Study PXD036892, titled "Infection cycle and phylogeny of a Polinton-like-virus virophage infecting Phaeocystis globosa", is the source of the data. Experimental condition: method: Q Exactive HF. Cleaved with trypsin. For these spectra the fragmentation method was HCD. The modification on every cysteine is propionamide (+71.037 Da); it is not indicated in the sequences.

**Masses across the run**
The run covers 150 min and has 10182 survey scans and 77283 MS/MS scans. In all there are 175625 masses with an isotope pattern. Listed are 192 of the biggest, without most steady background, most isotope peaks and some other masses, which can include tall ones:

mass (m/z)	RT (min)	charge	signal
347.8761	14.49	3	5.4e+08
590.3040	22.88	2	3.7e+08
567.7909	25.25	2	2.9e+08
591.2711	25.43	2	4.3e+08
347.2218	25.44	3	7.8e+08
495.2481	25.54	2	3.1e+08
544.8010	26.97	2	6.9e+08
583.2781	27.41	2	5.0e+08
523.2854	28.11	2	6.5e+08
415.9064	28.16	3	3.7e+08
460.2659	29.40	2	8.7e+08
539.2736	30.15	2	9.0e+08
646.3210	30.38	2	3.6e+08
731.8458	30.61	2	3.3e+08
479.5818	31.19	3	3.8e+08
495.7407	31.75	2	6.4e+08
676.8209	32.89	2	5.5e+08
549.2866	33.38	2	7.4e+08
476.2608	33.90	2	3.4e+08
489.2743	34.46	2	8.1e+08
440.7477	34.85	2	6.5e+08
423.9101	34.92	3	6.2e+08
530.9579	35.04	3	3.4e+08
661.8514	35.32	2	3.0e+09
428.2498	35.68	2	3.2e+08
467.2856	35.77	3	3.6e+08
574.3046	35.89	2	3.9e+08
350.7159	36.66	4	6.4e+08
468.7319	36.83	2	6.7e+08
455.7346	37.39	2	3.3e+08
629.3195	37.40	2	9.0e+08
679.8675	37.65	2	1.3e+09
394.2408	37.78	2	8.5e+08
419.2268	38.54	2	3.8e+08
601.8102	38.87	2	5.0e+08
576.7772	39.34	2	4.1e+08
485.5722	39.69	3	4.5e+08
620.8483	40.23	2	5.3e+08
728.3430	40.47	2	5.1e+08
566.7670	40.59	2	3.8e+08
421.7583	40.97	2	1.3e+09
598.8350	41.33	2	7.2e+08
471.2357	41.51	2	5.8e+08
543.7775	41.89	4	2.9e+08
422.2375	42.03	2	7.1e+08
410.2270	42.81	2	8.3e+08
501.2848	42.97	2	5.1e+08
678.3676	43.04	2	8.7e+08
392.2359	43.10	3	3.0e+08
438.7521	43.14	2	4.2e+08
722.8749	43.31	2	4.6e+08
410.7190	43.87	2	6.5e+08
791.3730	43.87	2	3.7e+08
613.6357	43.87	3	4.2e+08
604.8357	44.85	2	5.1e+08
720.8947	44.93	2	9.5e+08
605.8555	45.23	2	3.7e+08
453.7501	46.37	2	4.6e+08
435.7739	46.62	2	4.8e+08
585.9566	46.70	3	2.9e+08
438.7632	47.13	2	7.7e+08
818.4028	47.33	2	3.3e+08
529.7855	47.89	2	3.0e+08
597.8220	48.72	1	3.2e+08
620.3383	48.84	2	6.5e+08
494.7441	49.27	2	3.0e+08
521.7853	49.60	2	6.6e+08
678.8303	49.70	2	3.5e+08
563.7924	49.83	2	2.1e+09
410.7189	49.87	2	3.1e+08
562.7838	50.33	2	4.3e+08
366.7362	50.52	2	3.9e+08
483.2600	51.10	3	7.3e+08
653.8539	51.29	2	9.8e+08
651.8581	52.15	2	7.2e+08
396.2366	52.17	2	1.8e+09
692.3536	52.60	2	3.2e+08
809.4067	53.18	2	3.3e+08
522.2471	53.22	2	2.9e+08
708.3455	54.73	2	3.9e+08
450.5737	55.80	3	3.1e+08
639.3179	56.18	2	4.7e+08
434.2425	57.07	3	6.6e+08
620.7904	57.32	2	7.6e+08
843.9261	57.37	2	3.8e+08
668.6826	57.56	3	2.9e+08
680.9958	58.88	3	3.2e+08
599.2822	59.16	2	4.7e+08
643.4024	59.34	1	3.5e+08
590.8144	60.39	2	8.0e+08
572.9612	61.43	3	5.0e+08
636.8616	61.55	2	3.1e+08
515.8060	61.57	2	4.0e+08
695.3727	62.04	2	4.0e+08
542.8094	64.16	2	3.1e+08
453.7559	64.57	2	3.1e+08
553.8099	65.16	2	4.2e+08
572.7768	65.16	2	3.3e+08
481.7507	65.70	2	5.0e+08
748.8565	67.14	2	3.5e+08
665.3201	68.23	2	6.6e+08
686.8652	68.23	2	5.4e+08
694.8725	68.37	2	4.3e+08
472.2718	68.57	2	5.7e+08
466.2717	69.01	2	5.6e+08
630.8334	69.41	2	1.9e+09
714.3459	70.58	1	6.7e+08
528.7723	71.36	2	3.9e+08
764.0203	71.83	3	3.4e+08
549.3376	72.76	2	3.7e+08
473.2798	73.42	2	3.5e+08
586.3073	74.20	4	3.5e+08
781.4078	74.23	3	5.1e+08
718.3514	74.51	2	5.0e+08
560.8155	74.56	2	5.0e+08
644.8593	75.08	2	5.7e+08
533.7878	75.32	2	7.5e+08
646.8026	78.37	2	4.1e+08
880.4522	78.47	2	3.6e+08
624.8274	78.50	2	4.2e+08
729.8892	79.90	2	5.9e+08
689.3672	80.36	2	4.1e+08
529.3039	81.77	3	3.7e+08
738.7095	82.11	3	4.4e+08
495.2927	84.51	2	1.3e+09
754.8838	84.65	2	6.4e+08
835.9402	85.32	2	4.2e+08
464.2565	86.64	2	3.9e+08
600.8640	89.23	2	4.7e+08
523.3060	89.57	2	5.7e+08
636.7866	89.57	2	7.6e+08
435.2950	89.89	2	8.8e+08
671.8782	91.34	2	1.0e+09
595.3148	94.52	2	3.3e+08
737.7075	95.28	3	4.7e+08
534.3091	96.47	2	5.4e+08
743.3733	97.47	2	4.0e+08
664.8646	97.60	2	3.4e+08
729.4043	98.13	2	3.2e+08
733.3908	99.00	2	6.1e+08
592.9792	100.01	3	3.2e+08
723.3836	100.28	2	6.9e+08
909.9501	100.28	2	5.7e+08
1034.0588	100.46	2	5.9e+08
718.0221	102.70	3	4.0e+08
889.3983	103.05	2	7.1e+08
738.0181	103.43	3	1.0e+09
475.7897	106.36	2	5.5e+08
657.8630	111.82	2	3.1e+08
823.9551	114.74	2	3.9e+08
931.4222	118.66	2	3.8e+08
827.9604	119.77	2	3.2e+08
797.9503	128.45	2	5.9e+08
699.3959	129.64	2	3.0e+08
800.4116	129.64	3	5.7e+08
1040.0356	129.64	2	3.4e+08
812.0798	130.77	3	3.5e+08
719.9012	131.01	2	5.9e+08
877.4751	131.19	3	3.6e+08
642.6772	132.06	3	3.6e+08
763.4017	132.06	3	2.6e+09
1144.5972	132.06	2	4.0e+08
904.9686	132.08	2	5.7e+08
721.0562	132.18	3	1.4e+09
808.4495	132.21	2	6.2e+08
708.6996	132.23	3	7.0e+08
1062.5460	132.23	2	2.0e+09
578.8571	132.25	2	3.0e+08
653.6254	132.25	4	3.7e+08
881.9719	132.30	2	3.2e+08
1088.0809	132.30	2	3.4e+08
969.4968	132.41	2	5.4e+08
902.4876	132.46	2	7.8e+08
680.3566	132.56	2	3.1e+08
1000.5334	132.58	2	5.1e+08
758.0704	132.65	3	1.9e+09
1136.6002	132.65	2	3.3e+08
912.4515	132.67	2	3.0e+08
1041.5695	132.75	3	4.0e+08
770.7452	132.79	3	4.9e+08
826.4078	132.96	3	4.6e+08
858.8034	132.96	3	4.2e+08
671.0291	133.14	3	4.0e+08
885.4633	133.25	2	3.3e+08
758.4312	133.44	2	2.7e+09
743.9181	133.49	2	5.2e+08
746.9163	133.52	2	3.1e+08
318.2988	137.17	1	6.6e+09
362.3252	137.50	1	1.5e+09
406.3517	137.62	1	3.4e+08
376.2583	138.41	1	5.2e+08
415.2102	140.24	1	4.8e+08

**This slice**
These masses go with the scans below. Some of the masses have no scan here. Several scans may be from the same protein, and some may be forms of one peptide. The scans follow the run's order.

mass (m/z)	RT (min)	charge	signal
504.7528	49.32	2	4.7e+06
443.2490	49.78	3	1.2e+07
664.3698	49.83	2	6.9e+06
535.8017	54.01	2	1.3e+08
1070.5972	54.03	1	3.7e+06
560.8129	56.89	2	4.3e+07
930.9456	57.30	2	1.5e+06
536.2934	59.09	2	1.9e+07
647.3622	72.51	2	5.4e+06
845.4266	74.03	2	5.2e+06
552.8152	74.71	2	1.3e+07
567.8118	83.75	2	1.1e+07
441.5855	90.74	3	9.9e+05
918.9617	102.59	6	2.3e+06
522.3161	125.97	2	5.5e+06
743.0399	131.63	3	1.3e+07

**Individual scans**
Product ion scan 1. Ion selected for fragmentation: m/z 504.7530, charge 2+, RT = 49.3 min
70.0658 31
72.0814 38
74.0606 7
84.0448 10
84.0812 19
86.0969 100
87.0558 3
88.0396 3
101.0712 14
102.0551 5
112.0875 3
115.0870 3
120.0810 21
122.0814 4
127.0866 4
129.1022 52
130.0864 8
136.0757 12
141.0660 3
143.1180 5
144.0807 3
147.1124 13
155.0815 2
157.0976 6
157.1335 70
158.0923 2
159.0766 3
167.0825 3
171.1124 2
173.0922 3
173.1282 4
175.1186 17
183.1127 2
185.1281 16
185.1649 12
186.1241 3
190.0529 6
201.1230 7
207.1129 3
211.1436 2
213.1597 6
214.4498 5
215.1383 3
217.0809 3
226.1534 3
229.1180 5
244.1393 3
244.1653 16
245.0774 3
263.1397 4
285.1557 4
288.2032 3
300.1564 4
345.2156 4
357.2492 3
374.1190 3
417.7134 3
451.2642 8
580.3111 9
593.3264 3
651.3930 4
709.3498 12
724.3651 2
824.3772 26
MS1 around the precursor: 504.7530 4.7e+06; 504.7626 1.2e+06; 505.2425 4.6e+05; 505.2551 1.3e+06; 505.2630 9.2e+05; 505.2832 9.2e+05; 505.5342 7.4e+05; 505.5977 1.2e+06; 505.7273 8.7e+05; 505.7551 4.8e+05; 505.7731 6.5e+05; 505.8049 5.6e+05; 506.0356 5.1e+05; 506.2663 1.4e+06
Proposed peptide: ALDEEYLR
Probability: 0.99
Other candidates: -
Source protein: Uncharacterized protein (PANT1444_LOCUS13820, A0A7S0EVU6, Phaeocystis antarctica)
What each peak is:
84.04 E-H2O immonium
86.10 L/I immonium
88.04 D immonium
102.06 E immonium
112.09 R-NH3 immonium
136.08 Y immonium
157.13 a2
158.09 y1-NH3
175.12 y1
185.13 b2
201.12 internal-LD-CO
217.08 internal-DE-CO
229.12 internal-LD
245.08 internal-DE
288.20 y2
300.16 b3
374.12 internal-DEE
451.26 y3
580.31 y4
709.35 y5
824.38 y6

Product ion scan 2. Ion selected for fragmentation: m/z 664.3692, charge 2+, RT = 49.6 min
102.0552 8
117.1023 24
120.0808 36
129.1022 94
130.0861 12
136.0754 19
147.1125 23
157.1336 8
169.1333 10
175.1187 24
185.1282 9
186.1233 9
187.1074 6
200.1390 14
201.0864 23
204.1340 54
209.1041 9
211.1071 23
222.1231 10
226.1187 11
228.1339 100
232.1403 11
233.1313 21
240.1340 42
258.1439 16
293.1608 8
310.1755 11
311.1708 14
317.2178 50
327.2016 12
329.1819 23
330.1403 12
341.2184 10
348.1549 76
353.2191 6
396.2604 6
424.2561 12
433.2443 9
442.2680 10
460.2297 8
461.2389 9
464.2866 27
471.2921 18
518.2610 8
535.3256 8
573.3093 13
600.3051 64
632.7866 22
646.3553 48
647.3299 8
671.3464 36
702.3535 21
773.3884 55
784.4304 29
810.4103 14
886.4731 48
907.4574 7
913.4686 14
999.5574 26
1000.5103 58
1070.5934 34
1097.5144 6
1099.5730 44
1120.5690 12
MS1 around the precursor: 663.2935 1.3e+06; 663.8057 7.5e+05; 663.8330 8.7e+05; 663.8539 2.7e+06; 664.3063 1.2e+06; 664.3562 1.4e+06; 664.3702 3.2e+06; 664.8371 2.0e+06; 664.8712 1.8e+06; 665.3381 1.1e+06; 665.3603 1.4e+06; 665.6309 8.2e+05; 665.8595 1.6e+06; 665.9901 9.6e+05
Proposed peptide: EKALLAEINNGR
Probability: 0.99
Other candidates: -
Source protein: Chlorophyll a-b binding protein, chloroplastic (PANT1444_LOCUS2378, A0A7S0E0K2, Phaeocystis antarctica)
What each peak is:
102.06 a1
175.12 y1
232.14 y2
240.13 b2-H2O
258.14 b2
311.17 b3-H2O
329.18 b3
424.26 b4-H2O
442.27 b4
460.23 y4
573.31 y5
702.35 y6
773.39 y7
886.47 y8
999.56 y9
1070.59 y10

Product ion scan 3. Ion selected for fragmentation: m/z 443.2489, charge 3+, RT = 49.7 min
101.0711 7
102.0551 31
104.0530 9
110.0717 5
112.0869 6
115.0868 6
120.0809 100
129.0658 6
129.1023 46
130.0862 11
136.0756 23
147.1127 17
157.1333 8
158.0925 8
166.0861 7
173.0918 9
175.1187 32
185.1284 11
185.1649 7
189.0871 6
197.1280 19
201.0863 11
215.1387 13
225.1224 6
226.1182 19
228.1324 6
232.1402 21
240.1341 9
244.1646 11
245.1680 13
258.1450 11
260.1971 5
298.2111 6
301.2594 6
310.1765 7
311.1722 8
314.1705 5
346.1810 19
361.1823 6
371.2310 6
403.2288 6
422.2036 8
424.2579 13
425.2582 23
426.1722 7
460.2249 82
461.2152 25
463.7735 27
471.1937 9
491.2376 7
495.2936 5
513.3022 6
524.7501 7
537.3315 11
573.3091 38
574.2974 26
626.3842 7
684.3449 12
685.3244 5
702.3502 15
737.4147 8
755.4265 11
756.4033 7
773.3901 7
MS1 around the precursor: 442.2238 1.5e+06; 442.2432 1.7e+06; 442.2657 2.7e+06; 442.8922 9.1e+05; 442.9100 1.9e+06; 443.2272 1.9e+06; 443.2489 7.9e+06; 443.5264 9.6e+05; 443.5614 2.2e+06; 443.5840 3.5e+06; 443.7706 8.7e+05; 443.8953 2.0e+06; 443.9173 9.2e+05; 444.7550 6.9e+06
The same neutral mass as scan 2, in a different charge state and at about the same time. The peaks in common include scan 2's b2, y1, y2, y4, y5, y6 and y7.
Proposed peptide: EKALLAEINNGR
Probability: 0.99
Other candidates: -
Source protein: Chlorophyll a-b binding protein, chloroplastic (PANT1444_LOCUS2378, A0A7S0E0K2, Phaeocystis antarctica)
What each peak is:
102.06 a1
112.09 R-NH3 immonium
158.09 y1-NH3
175.12 y1
232.14 y2
240.13 b2-H2O
258.15 b2
298.21 internal-ALL
311.17 b3-H2O
314.17 internal-LAE
346.18 y3
424.26 b4-H2O
460.22 y4
537.33 b5-H2O
573.31 y5
626.38 b6
684.34 y6-H2O
685.32 y6-NH3
702.35 y6
737.41 b7-H2O
755.43 b7
773.39 y7

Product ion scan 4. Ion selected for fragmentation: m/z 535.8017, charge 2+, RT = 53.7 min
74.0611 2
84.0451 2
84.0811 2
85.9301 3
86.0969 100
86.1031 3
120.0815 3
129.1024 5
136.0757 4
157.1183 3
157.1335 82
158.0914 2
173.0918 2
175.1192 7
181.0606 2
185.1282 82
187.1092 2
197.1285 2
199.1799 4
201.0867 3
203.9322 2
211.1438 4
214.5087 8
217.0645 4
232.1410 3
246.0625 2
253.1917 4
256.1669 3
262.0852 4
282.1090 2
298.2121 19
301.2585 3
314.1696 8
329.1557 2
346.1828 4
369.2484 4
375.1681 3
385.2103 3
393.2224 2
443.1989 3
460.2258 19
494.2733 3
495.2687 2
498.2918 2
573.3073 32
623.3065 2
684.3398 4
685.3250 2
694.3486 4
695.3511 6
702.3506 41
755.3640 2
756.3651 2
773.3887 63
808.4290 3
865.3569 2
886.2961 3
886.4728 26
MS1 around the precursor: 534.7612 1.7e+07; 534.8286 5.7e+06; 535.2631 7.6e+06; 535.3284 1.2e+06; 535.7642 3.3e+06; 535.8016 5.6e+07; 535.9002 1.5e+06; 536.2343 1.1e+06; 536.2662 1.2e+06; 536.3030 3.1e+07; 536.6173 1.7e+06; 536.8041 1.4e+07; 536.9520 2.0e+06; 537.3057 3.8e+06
Against scan 2, the neutral mass is about 257.13 Da lighter. Recurring here: that scan's y1, y2, y4, y5, y6, y7 and y8. Moved by the same mass: scan 2's b4 to 185.13 (b2 here).
Proposed peptide: ALLAEINNGR
Probability: 0.99
Other candidates: -
Source protein: Chlorophyll a-b binding protein, chloroplastic (PANT1444_LOCUS2378, A0A7S0E0K2, Phaeocystis antarctica)
What each peak is:
84.05 E-H2O immonium
86.10 L/I immonium
157.13 a2
158.09 y1-NH3
173.09 internal-AE-CO
175.12 y1
185.13 b2
201.09 internal-AE
232.14 y2
298.21 b3
314.17 internal-LAE
329.16 y3-NH3
346.18 y3
369.25 b4
443.20 y4-NH3
460.23 y4
498.29 b5
573.31 y5
684.34 y6-H2O
685.33 y6-NH3
702.35 y6
756.37 y7-NH3
773.39 y7
886.47 y8

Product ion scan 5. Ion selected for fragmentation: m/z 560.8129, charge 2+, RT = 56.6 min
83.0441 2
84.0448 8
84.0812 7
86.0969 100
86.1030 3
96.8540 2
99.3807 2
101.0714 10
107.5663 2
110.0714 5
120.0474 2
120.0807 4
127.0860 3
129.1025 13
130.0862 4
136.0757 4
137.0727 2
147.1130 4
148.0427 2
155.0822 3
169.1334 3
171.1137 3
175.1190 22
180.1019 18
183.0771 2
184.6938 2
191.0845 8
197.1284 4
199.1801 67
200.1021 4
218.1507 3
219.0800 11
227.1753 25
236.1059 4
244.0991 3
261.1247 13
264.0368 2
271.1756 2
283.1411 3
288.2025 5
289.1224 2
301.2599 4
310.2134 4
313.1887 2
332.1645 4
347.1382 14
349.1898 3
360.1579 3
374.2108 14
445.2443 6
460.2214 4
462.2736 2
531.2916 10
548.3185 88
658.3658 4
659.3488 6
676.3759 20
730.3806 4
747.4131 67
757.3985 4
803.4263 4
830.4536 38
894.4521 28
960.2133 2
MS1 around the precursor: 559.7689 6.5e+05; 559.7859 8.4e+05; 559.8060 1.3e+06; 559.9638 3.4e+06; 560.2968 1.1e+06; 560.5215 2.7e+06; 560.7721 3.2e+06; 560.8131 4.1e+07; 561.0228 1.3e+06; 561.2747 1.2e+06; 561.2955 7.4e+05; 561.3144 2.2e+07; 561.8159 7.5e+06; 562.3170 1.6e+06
Proposed peptide: LLM[+15.9949]AQPYIR
Probability: 0.99
Other candidates: -
Source protein: Elongation factor Ts (PANT1444_LOCUS9675, A0A7S0EL87, Phaeocystis antarctica)
What each peak is:
84.04 Q-NH3 immonium
86.10 L/I immonium
101.07 Q immonium
136.08 Y immonium
175.12 y1
191.08 internal-M[+15.9949]A-CO
199.18 a2
200.10 internal-AQ
219.08 internal-M[+15.9949]A
227.18 b2
261.12 internal-LM[+15.9949]
271.18 y2-NH3
288.20 y2
310.21 b3-CH4SO
332.16 internal-LM[+15.9949]A
347.14 internal-M[+15.9949]AQ
374.21 b3
445.24 b4
460.22 internal-LM[+15.9949]AQ
531.29 y4-NH3
548.32 y4
659.35 y5-NH3
676.38 y5
730.38 y6-NH3
747.41 y6
830.45 y7-CH4SO
894.45 y7

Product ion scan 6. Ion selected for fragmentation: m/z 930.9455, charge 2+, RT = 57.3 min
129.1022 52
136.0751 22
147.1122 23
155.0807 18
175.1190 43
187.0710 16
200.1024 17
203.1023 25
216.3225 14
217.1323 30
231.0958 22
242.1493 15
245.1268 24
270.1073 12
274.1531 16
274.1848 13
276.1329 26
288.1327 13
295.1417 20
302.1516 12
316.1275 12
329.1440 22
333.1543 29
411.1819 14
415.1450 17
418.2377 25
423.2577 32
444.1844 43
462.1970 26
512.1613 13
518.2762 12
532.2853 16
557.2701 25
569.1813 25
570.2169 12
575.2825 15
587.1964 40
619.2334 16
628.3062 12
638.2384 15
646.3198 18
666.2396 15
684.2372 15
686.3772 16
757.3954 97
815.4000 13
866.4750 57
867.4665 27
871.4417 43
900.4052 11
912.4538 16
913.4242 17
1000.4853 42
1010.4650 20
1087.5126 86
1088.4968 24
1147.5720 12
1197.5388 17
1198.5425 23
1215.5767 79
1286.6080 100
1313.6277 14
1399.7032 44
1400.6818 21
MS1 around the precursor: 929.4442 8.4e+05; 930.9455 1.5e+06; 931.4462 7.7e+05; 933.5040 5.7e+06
Proposed peptide: EGFQLAQSENPQNGSVR
Probability: 0.99
Other candidates: -
Source protein: Uncharacterized protein ycf35 (ycf35, G9FI58, Phaeocystis antarctica)
What each peak is:
175.12 y1
187.07 b2
200.10 internal-AQ
242.15 internal-QL
274.18 y2
276.13 internal-FQ
316.13 b3-H2O
333.15 internal-GFQ
418.24 y4
444.18 b4-H2O
462.20 b4
532.29 y5
557.27 b5-H2O
575.28 b5
628.31 b6-H2O
646.32 b6
757.40 y7
871.44 y8
1000.49 y9
1087.51 y10
1198.54 y11-NH3
1215.58 y11
1286.61 y12
1399.70 y13

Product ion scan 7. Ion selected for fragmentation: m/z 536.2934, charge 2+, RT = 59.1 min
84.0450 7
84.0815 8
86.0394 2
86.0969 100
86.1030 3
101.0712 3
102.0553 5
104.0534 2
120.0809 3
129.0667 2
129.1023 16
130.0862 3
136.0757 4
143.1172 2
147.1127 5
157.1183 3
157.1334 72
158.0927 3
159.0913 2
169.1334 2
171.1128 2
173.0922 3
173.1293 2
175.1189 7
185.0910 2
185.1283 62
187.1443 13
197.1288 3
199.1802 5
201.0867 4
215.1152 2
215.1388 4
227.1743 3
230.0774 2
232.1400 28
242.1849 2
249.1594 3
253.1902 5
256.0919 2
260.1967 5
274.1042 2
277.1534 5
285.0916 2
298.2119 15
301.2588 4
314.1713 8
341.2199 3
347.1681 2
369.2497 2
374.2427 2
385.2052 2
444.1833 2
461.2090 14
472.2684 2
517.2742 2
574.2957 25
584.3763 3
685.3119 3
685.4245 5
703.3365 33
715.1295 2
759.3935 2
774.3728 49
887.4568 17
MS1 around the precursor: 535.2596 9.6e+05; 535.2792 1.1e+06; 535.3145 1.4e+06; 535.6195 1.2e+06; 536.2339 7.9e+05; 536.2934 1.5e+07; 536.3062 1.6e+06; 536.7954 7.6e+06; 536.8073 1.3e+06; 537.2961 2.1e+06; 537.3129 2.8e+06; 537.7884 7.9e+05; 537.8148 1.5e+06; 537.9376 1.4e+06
Relative to scan 4, the neutral mass is about 0.98 Da heavier. Recurring here: that scan's b2, b3, b4, y1 and y2. Shifted by that mass: scan 4's y3 to 347.17, y4 to 461.21, y5 to 574.30, y6 to 703.34, y7 to 774.37.
Proposed peptide: ALLAEINN[+0.9840]GR
Probability: 0.99
Other candidates: -
Source protein: Chlorophyll a-b binding protein, chloroplastic (PANT1444_LOCUS2378, A0A7S0E0K2, Phaeocystis antarctica)
What each peak is:
84.05 E-H2O immonium
86.10 L/I immonium
102.06 E immonium
157.13 a2
158.09 y1-NH3
173.09 internal-AE-CO
175.12 y1
185.13 b2
199.18 internal-LL-CO
201.09 internal-AE
215.12 y2-NH3
227.17 internal-LL
230.08 internal-NN[+0.9840]
232.14 y2
298.21 b3
314.17 internal-LAE
347.17 y3
369.25 b4
444.18 y4-NH3
461.21 y4
574.30 y5
703.34 y6
774.37 y7
887.46 y8

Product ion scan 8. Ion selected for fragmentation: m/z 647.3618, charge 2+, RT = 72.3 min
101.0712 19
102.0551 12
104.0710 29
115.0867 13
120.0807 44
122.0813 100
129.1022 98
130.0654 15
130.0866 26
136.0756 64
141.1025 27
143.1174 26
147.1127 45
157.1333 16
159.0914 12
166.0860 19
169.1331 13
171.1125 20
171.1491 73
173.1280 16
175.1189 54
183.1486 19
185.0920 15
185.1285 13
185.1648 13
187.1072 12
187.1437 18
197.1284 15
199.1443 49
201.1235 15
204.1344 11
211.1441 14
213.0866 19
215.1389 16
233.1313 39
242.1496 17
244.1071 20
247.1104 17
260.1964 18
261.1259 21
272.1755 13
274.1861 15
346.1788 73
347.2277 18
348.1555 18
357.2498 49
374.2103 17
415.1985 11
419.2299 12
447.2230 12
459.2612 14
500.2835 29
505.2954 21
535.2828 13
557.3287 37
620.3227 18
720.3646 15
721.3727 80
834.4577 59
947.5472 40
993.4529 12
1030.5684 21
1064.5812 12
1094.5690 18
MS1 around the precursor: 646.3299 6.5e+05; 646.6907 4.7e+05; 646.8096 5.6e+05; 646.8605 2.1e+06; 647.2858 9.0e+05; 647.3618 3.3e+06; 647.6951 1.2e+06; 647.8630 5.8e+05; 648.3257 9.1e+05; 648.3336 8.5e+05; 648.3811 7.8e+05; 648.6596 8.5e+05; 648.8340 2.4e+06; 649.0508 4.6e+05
Proposed peptide: VVM[+15.9949]LLTDSASIK isolated at M+1
Probability: 0.99
Other candidates: -
Source protein: Lysine--tRNA ligase (PANT1444_LOCUS15508, A0A7S0F4F7, Phaeocystis antarctica)
What each peak is:
129.10 y1-H2O
130.09 y1-NH3
147.11 y1
171.15 a2
199.14 b2
260.20 y2
346.18 b3
347.23 y3
374.21 internal-M[+15.9949]LL
459.26 b4
505.30 y5
620.32 y6
721.37 y7
834.46 y8
947.55 y9
1094.57 y10

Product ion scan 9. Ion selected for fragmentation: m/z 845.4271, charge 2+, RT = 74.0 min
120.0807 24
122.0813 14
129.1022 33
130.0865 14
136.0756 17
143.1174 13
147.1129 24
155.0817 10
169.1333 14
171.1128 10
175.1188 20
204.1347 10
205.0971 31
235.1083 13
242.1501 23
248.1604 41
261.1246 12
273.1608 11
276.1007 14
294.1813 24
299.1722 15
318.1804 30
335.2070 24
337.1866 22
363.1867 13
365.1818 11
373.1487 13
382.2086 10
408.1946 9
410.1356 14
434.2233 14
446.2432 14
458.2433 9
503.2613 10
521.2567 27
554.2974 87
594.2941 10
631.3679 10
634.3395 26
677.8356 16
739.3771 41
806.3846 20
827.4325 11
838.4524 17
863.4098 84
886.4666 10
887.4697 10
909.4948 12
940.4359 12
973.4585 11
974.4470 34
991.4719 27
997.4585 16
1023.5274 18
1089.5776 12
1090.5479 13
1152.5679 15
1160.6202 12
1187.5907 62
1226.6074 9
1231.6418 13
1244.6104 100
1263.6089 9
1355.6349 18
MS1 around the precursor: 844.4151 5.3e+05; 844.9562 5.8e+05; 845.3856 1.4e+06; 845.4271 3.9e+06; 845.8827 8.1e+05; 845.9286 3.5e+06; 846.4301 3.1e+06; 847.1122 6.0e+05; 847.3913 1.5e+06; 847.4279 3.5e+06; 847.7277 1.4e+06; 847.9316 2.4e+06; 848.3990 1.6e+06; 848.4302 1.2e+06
Proposed peptide: FGLQGPVQGGDLSADTK
Probability: 0.99
Other candidates: -
Source protein: Uncharacterized protein (PANT1444_LOCUS428, A0A7S0HB70, Phaeocystis antarctica)
What each peak is:
120.08 F immonium
129.10 y1-H2O
130.09 y1-NH3
143.12 internal-GL-CO
147.11 y1
155.08 internal-GP
171.11 internal-GL
205.10 b2
242.15 internal-LQ
248.16 y2
299.17 internal-GLQ
318.18 b3
363.19 y3
382.21 internal-QGPV
434.22 y4
446.24 b4
503.26 b5
521.26 y5
594.29 y12++
634.34 y6
677.84 y14-H2O++
806.38 y8
827.43 b8
863.41 y9
973.46 y10-H2O
974.45 y10-NH3
991.47 y10
1152.57 b12-NH3
1187.59 y12
1226.61 y13-H2O
1244.61 y13
1355.63 y14-NH3

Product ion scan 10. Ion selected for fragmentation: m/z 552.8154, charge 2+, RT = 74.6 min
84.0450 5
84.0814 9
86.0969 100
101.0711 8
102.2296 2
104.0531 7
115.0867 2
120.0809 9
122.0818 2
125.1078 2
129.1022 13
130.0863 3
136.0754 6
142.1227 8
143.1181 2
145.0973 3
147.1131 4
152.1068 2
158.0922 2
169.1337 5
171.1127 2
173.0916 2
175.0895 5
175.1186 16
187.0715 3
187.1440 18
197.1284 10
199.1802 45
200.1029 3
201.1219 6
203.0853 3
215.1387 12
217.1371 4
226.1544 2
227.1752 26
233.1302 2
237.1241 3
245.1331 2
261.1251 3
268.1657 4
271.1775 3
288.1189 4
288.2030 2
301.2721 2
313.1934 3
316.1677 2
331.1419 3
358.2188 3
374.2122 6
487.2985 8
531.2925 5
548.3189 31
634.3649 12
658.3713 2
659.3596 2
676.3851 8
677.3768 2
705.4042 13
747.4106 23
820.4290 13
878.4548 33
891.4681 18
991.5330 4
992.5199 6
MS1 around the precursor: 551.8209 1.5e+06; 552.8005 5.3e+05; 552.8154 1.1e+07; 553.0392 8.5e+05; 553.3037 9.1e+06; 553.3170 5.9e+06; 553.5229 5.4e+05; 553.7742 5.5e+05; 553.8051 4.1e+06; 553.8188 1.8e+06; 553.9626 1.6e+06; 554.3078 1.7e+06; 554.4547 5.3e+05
Against scan 5, the neutral mass is about 16.00 Da lighter. Shared peaks include that scan's b2, y1, y2, y4, y5 and y6. Moved by the same mass: scan 5's b3 to 358.22, y7 to 878.45.
Proposed peptide: LLMAQPYIR
Probability: 0.99
Other candidates: -
Source protein: Elongation factor Ts (PANT1444_LOCUS9675, A0A7S0EL87, Phaeocystis antarctica)
What each peak is:
84.05 Q-NH3 immonium
86.10 L/I immonium
101.07 Q immonium
104.05 M immonium
136.08 Y immonium
158.09 y1-NH3
175.09 internal-MA-CO
175.12 y1
199.18 a2
200.10 internal-AQ
203.09 internal-MA
217.14 internal-LM-CO
227.18 b2
233.13 internal-PY-CO
245.13 internal-LM
261.13 internal-PY
271.18 y2-NH3
288.20 y2
316.17 internal-LMA
331.14 internal-MAQ
358.22 b3
374.21 y6++
531.29 y4-NH3
548.32 y4
659.36 y5-NH3
676.39 y5
747.41 y6
878.45 y7
991.53 y8

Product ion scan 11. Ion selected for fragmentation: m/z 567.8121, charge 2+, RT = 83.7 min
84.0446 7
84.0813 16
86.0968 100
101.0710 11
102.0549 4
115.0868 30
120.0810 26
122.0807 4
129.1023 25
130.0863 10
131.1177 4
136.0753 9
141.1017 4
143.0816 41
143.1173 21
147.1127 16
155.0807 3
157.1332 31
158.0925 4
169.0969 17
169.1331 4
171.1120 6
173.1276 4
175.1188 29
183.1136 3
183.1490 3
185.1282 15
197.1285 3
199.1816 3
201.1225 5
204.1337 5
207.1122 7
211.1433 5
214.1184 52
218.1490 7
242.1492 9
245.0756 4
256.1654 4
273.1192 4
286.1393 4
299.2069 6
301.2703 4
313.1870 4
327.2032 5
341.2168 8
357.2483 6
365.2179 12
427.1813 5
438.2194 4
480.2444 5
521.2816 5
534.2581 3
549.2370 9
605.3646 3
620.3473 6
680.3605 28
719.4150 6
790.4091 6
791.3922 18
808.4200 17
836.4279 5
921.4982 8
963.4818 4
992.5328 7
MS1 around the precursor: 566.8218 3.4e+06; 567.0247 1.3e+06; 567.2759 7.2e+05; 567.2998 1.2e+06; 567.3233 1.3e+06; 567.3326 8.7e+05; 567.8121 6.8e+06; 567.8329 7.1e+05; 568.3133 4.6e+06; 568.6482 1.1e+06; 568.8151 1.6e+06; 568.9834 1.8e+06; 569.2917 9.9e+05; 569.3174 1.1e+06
Proposed peptide: AAALQLSDFAK
Probability: 0.99
Other candidates: -
Source protein: Phosphatase PP2A regulatory subunit A/Splicing factor 3B subunit 1-like HEAT repeat domain-containing protein (PANT1444_LOCUS19572, A0A7S0I228, Phaeocystis antarctica)
What each peak is:
84.04 Q-NH3 immonium
84.08 K-NH3 immonium
86.10 L/I immonium
101.07 Q immonium
115.09 a2
120.08 F immonium
129.10 y1-H2O
130.09 y1-NH3
143.08 b2
147.11 y1
157.13 internal-AL-CO
185.13 internal-AL
201.12 y2-NH3
214.12 b3
218.15 y2
242.15 internal-LQ
256.17 internal-AAL
299.21 a4
313.19 internal-ALQ
327.20 b4
365.22 y3
480.24 y4
680.36 y6
790.41 y7-H2O
791.39 y7-NH3
808.42 y7
921.50 y8
992.53 y9

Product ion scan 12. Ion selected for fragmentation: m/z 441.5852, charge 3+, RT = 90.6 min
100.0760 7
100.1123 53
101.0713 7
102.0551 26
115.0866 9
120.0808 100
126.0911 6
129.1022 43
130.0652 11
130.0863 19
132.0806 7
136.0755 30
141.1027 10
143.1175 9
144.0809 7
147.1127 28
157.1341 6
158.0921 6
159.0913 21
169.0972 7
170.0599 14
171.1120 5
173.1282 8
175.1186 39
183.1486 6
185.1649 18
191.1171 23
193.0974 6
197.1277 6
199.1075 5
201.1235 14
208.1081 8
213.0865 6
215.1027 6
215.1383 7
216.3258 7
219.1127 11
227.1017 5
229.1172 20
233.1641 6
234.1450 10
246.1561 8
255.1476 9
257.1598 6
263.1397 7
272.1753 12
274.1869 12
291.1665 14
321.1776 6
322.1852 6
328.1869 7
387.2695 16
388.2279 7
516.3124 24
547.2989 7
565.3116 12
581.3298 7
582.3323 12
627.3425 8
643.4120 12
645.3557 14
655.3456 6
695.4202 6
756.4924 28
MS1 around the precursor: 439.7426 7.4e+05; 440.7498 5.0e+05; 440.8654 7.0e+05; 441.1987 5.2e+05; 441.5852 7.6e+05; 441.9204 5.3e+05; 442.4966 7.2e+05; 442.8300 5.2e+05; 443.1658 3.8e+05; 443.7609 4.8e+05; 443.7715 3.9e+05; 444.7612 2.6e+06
Proposed peptide: ALHGVSLEELVR
Probability: 0.99
Other candidates: -
Source protein: Uncharacterized protein (PANT1444_LOCUS8359, A0A7S0HIJ9, Phaeocystis antarctica)
What each peak is:
102.06 E immonium
157.13 a2
158.09 y1-NH3
175.12 y1
257.16 y2-NH3
274.19 y2
322.19 b3
387.27 y3
516.31 y4
547.30 b6-H2O
565.31 b6
627.34 y5-H2O
645.36 y5

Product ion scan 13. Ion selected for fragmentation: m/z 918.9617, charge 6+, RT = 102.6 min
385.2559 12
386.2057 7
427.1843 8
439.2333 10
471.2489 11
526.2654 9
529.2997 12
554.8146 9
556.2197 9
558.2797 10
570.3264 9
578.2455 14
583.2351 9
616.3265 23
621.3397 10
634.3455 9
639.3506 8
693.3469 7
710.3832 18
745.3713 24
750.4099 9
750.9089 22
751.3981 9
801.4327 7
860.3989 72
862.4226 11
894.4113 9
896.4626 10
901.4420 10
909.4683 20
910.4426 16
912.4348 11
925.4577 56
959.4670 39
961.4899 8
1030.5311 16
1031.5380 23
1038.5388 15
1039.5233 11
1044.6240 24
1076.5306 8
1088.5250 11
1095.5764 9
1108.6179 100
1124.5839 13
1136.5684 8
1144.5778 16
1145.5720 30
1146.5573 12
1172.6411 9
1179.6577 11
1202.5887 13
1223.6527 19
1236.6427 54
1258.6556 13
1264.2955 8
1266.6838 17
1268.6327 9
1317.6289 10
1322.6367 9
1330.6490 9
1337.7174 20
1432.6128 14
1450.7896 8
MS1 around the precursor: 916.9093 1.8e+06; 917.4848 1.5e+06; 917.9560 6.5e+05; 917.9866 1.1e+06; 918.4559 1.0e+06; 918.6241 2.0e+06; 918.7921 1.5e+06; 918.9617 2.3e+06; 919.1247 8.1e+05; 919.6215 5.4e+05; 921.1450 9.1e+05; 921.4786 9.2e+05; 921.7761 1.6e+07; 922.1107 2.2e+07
Proposed peptide: not identified

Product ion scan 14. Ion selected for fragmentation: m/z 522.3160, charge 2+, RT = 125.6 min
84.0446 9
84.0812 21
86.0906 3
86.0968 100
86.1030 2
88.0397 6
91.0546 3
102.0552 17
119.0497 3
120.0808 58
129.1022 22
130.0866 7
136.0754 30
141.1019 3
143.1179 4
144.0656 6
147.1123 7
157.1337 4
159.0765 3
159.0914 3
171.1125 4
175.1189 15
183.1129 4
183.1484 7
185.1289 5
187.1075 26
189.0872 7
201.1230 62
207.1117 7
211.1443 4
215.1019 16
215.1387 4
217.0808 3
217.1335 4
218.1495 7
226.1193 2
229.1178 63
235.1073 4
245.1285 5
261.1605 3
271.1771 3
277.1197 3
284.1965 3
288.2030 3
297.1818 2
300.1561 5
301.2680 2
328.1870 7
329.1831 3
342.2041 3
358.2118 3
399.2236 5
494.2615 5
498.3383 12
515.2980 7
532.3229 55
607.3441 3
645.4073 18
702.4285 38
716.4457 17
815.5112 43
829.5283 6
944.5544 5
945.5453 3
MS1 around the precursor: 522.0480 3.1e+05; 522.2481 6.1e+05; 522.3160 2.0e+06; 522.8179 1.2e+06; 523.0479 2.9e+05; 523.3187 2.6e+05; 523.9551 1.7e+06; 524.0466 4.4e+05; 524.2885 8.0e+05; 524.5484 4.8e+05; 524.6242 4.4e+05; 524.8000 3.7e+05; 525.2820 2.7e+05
Proposed peptide: DVIAFPLLR
Probability: 0.95
Other candidates: -
Source protein: Lysine--tRNA ligase (PANT1444_LOCUS15508, A0A7S0F4F7, Phaeocystis antarctica)
What each peak is:
86.10 L/I immonium
88.04 a1
120.08 F immonium
175.12 y1
187.11 a2
215.10 b2
271.18 y2-NH3
284.20 internal-VIA
288.20 y2
328.19 b3
358.21 internal-FPL
399.22 b4
498.34 y4
645.41 y5
716.45 y6
829.53 y7

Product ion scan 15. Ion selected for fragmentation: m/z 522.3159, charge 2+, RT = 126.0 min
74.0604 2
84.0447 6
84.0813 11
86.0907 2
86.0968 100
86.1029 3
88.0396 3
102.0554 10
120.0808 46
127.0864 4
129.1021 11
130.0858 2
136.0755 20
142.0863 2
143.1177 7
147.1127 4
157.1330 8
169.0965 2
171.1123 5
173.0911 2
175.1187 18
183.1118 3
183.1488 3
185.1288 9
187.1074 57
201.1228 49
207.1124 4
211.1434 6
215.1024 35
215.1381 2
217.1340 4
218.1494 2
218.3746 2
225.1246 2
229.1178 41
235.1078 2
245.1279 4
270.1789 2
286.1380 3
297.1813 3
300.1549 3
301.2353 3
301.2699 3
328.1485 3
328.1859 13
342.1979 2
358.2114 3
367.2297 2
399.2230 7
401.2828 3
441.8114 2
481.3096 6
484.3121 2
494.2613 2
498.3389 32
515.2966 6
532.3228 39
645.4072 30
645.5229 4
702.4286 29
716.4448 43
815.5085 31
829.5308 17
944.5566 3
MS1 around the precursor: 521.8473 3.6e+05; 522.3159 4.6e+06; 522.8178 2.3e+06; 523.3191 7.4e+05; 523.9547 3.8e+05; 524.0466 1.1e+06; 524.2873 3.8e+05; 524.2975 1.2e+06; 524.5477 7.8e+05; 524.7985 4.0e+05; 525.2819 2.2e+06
Same precursor as scan 14 and at about the same time. The peaks in common include scan 14's b2, b3, b4, y1, y4, y5, y6 and y7.
Proposed peptide: DVIAFPLLR
Probability: 0.98
Other candidates: -
Source protein: Lysine--tRNA ligase (PANT1444_LOCUS15508, A0A7S0F4F7, Phaeocystis antarctica)
What each peak is:
86.10 L/I immonium
88.04 a1
120.08 F immonium
157.13 internal-IA-CO
175.12 y1
183.15 internal-PL-CO
185.13 internal-IA
187.11 a2
211.14 internal-PL
215.10 b2
217.13 internal-FP-CO
245.13 internal-FP
328.19 b3
358.21 internal-FPL
399.22 b4
401.28 y3
481.31 y4-NH3
498.34 y4
645.41 y5
716.44 y6
829.53 y7

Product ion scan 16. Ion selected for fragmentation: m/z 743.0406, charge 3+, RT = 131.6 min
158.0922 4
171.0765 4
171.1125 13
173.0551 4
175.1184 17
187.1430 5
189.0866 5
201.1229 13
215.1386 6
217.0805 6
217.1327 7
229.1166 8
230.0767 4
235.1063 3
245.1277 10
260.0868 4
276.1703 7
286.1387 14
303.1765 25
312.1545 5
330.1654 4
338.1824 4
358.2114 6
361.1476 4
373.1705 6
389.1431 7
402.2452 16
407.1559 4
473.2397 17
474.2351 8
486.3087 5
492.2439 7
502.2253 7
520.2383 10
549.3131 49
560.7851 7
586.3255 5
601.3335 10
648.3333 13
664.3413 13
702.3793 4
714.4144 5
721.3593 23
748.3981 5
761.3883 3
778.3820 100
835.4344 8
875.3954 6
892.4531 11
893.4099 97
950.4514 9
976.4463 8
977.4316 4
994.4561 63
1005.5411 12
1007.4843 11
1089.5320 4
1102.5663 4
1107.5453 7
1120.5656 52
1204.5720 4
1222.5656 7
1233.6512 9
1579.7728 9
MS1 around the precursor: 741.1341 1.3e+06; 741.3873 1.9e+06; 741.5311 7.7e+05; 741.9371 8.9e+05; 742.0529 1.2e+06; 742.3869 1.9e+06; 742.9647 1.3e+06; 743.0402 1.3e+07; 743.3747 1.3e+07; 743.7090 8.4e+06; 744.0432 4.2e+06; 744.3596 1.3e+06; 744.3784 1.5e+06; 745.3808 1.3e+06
Proposed peptide: LGDSFKPFLDLTDGGDFVGAR
Probability: 0.99
Other candidates: -
Source protein: Lysine--tRNA ligase (PANT1444_LOCUS15508, A0A7S0F4F7, Phaeocystis antarctica)
What each peak is:
158.09 y1-NH3
171.11 b2
173.06 internal-GD
175.12 y1
187.14 internal-LT-CO
189.09 internal-TD-CO
201.12 internal-LD-CO
215.14 internal-LT
217.08 internal-TD
217.13 internal-PF-CO
229.12 internal-LD
230.08 internal-DGG
235.11 internal-SF
245.13 internal-PF
260.09 internal-GDS
276.17 internal-FK
286.14 b3
303.18 y3
312.15 internal-DLT-H2O
330.17 internal-DLT
358.21 internal-PFL
373.17 b4
402.25 y4
407.16 internal-GDSF
473.24 internal-PFLD
486.31 internal-KPFL
492.24 a5
502.23 b5-H2O
520.24 b5
549.31 y5
560.79 b10++
586.33 internal-PFLDL
648.33 b6
664.34 y6
721.36 y7
778.38 y8
875.40 y9-H2O
892.45 b8
893.41 y9
976.45 y10-H2O
977.43 y10-NH3
994.46 y10
1005.54 b9
1089.53 y11-H2O
1107.55 y11
1120.57 b10
1222.57 y12
1233.65 b11
1579.77 y15

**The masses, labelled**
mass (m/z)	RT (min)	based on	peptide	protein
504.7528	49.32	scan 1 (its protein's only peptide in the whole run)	ALDEEYLR	Uncharacterized protein (A0A7S0EVU6) (rests on one peptide)
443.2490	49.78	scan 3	EKALLAEINNGR	Chlorophyll a-b binding protein, chloroplastic (A0A7S0E0K2)
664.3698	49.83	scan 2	EKALLAEINNGR	Chlorophyll a-b binding protein, chloroplastic (A0A7S0E0K2)
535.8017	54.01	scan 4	ALLAEINNGR	Chlorophyll a-b binding protein, chloroplastic (A0A7S0E0K2)
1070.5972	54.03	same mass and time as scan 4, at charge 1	ALLAEINNGR	Chlorophyll a-b binding protein, chloroplastic (A0A7S0E0K2)
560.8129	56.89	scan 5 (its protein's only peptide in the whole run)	LLM[+15.9949]AQPYIR	Elongation factor Ts (A0A7S0EL87) (rests on one peptide)
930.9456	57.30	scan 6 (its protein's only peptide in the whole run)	EGFQLAQSENPQNGSVR	ycf35 (rests on one peptide)
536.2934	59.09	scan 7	ALLAEINN[+0.9840]GR	Chlorophyll a-b binding protein, chloroplastic (A0A7S0E0K2)
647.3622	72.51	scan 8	VVM[+15.9949]LLTDSASIK isolated at M+1	Lysine--tRNA ligase (A0A7S0F4F7)
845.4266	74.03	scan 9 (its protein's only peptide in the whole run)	FGLQGPVQGGDLSADTK	Uncharacterized protein (A0A7S0HB70) (rests on one peptide)
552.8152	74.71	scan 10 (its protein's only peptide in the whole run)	LLMAQPYIR	Elongation factor Ts (A0A7S0EL87) (rests on one peptide)
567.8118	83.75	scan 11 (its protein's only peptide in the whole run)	AAALQLSDFAK	Phosphatase PP2A regulatory subunit A/Splicing factor 3B subunit 1-like HEAT repeat domain-containing protein (A0A7S0I228) (rests on one peptide)
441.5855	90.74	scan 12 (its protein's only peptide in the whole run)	ALHGVSLEELVR	Uncharacterized protein (A0A7S0HIJ9) (rests on one peptide)
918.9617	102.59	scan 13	unknown	-
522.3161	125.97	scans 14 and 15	DVIAFPLLR	Lysine--tRNA ligase (A0A7S0F4F7)
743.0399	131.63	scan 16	LGDSFKPFLDLTDGGDFVGAR	Lysine--tRNA ligase (A0A7S0F4F7)

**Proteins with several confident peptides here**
- Scans 2, 3, 4 and 7: 2 peptides of Chlorophyll a-b binding protein, chloroplastic (PANT1444_LOCUS2378, A0A7S0E0K2, Phaeocystis antarctica). These scans cover residues 95-106 of its 106 residues.
- Scans 8, 14, 15 and 16: 3 peptides of Lysine--tRNA ligase (PANT1444_LOCUS15508, A0A7S0F4F7, Phaeocystis antarctica). These scans cover residues 148-168 and 531-551 of its 560 residues.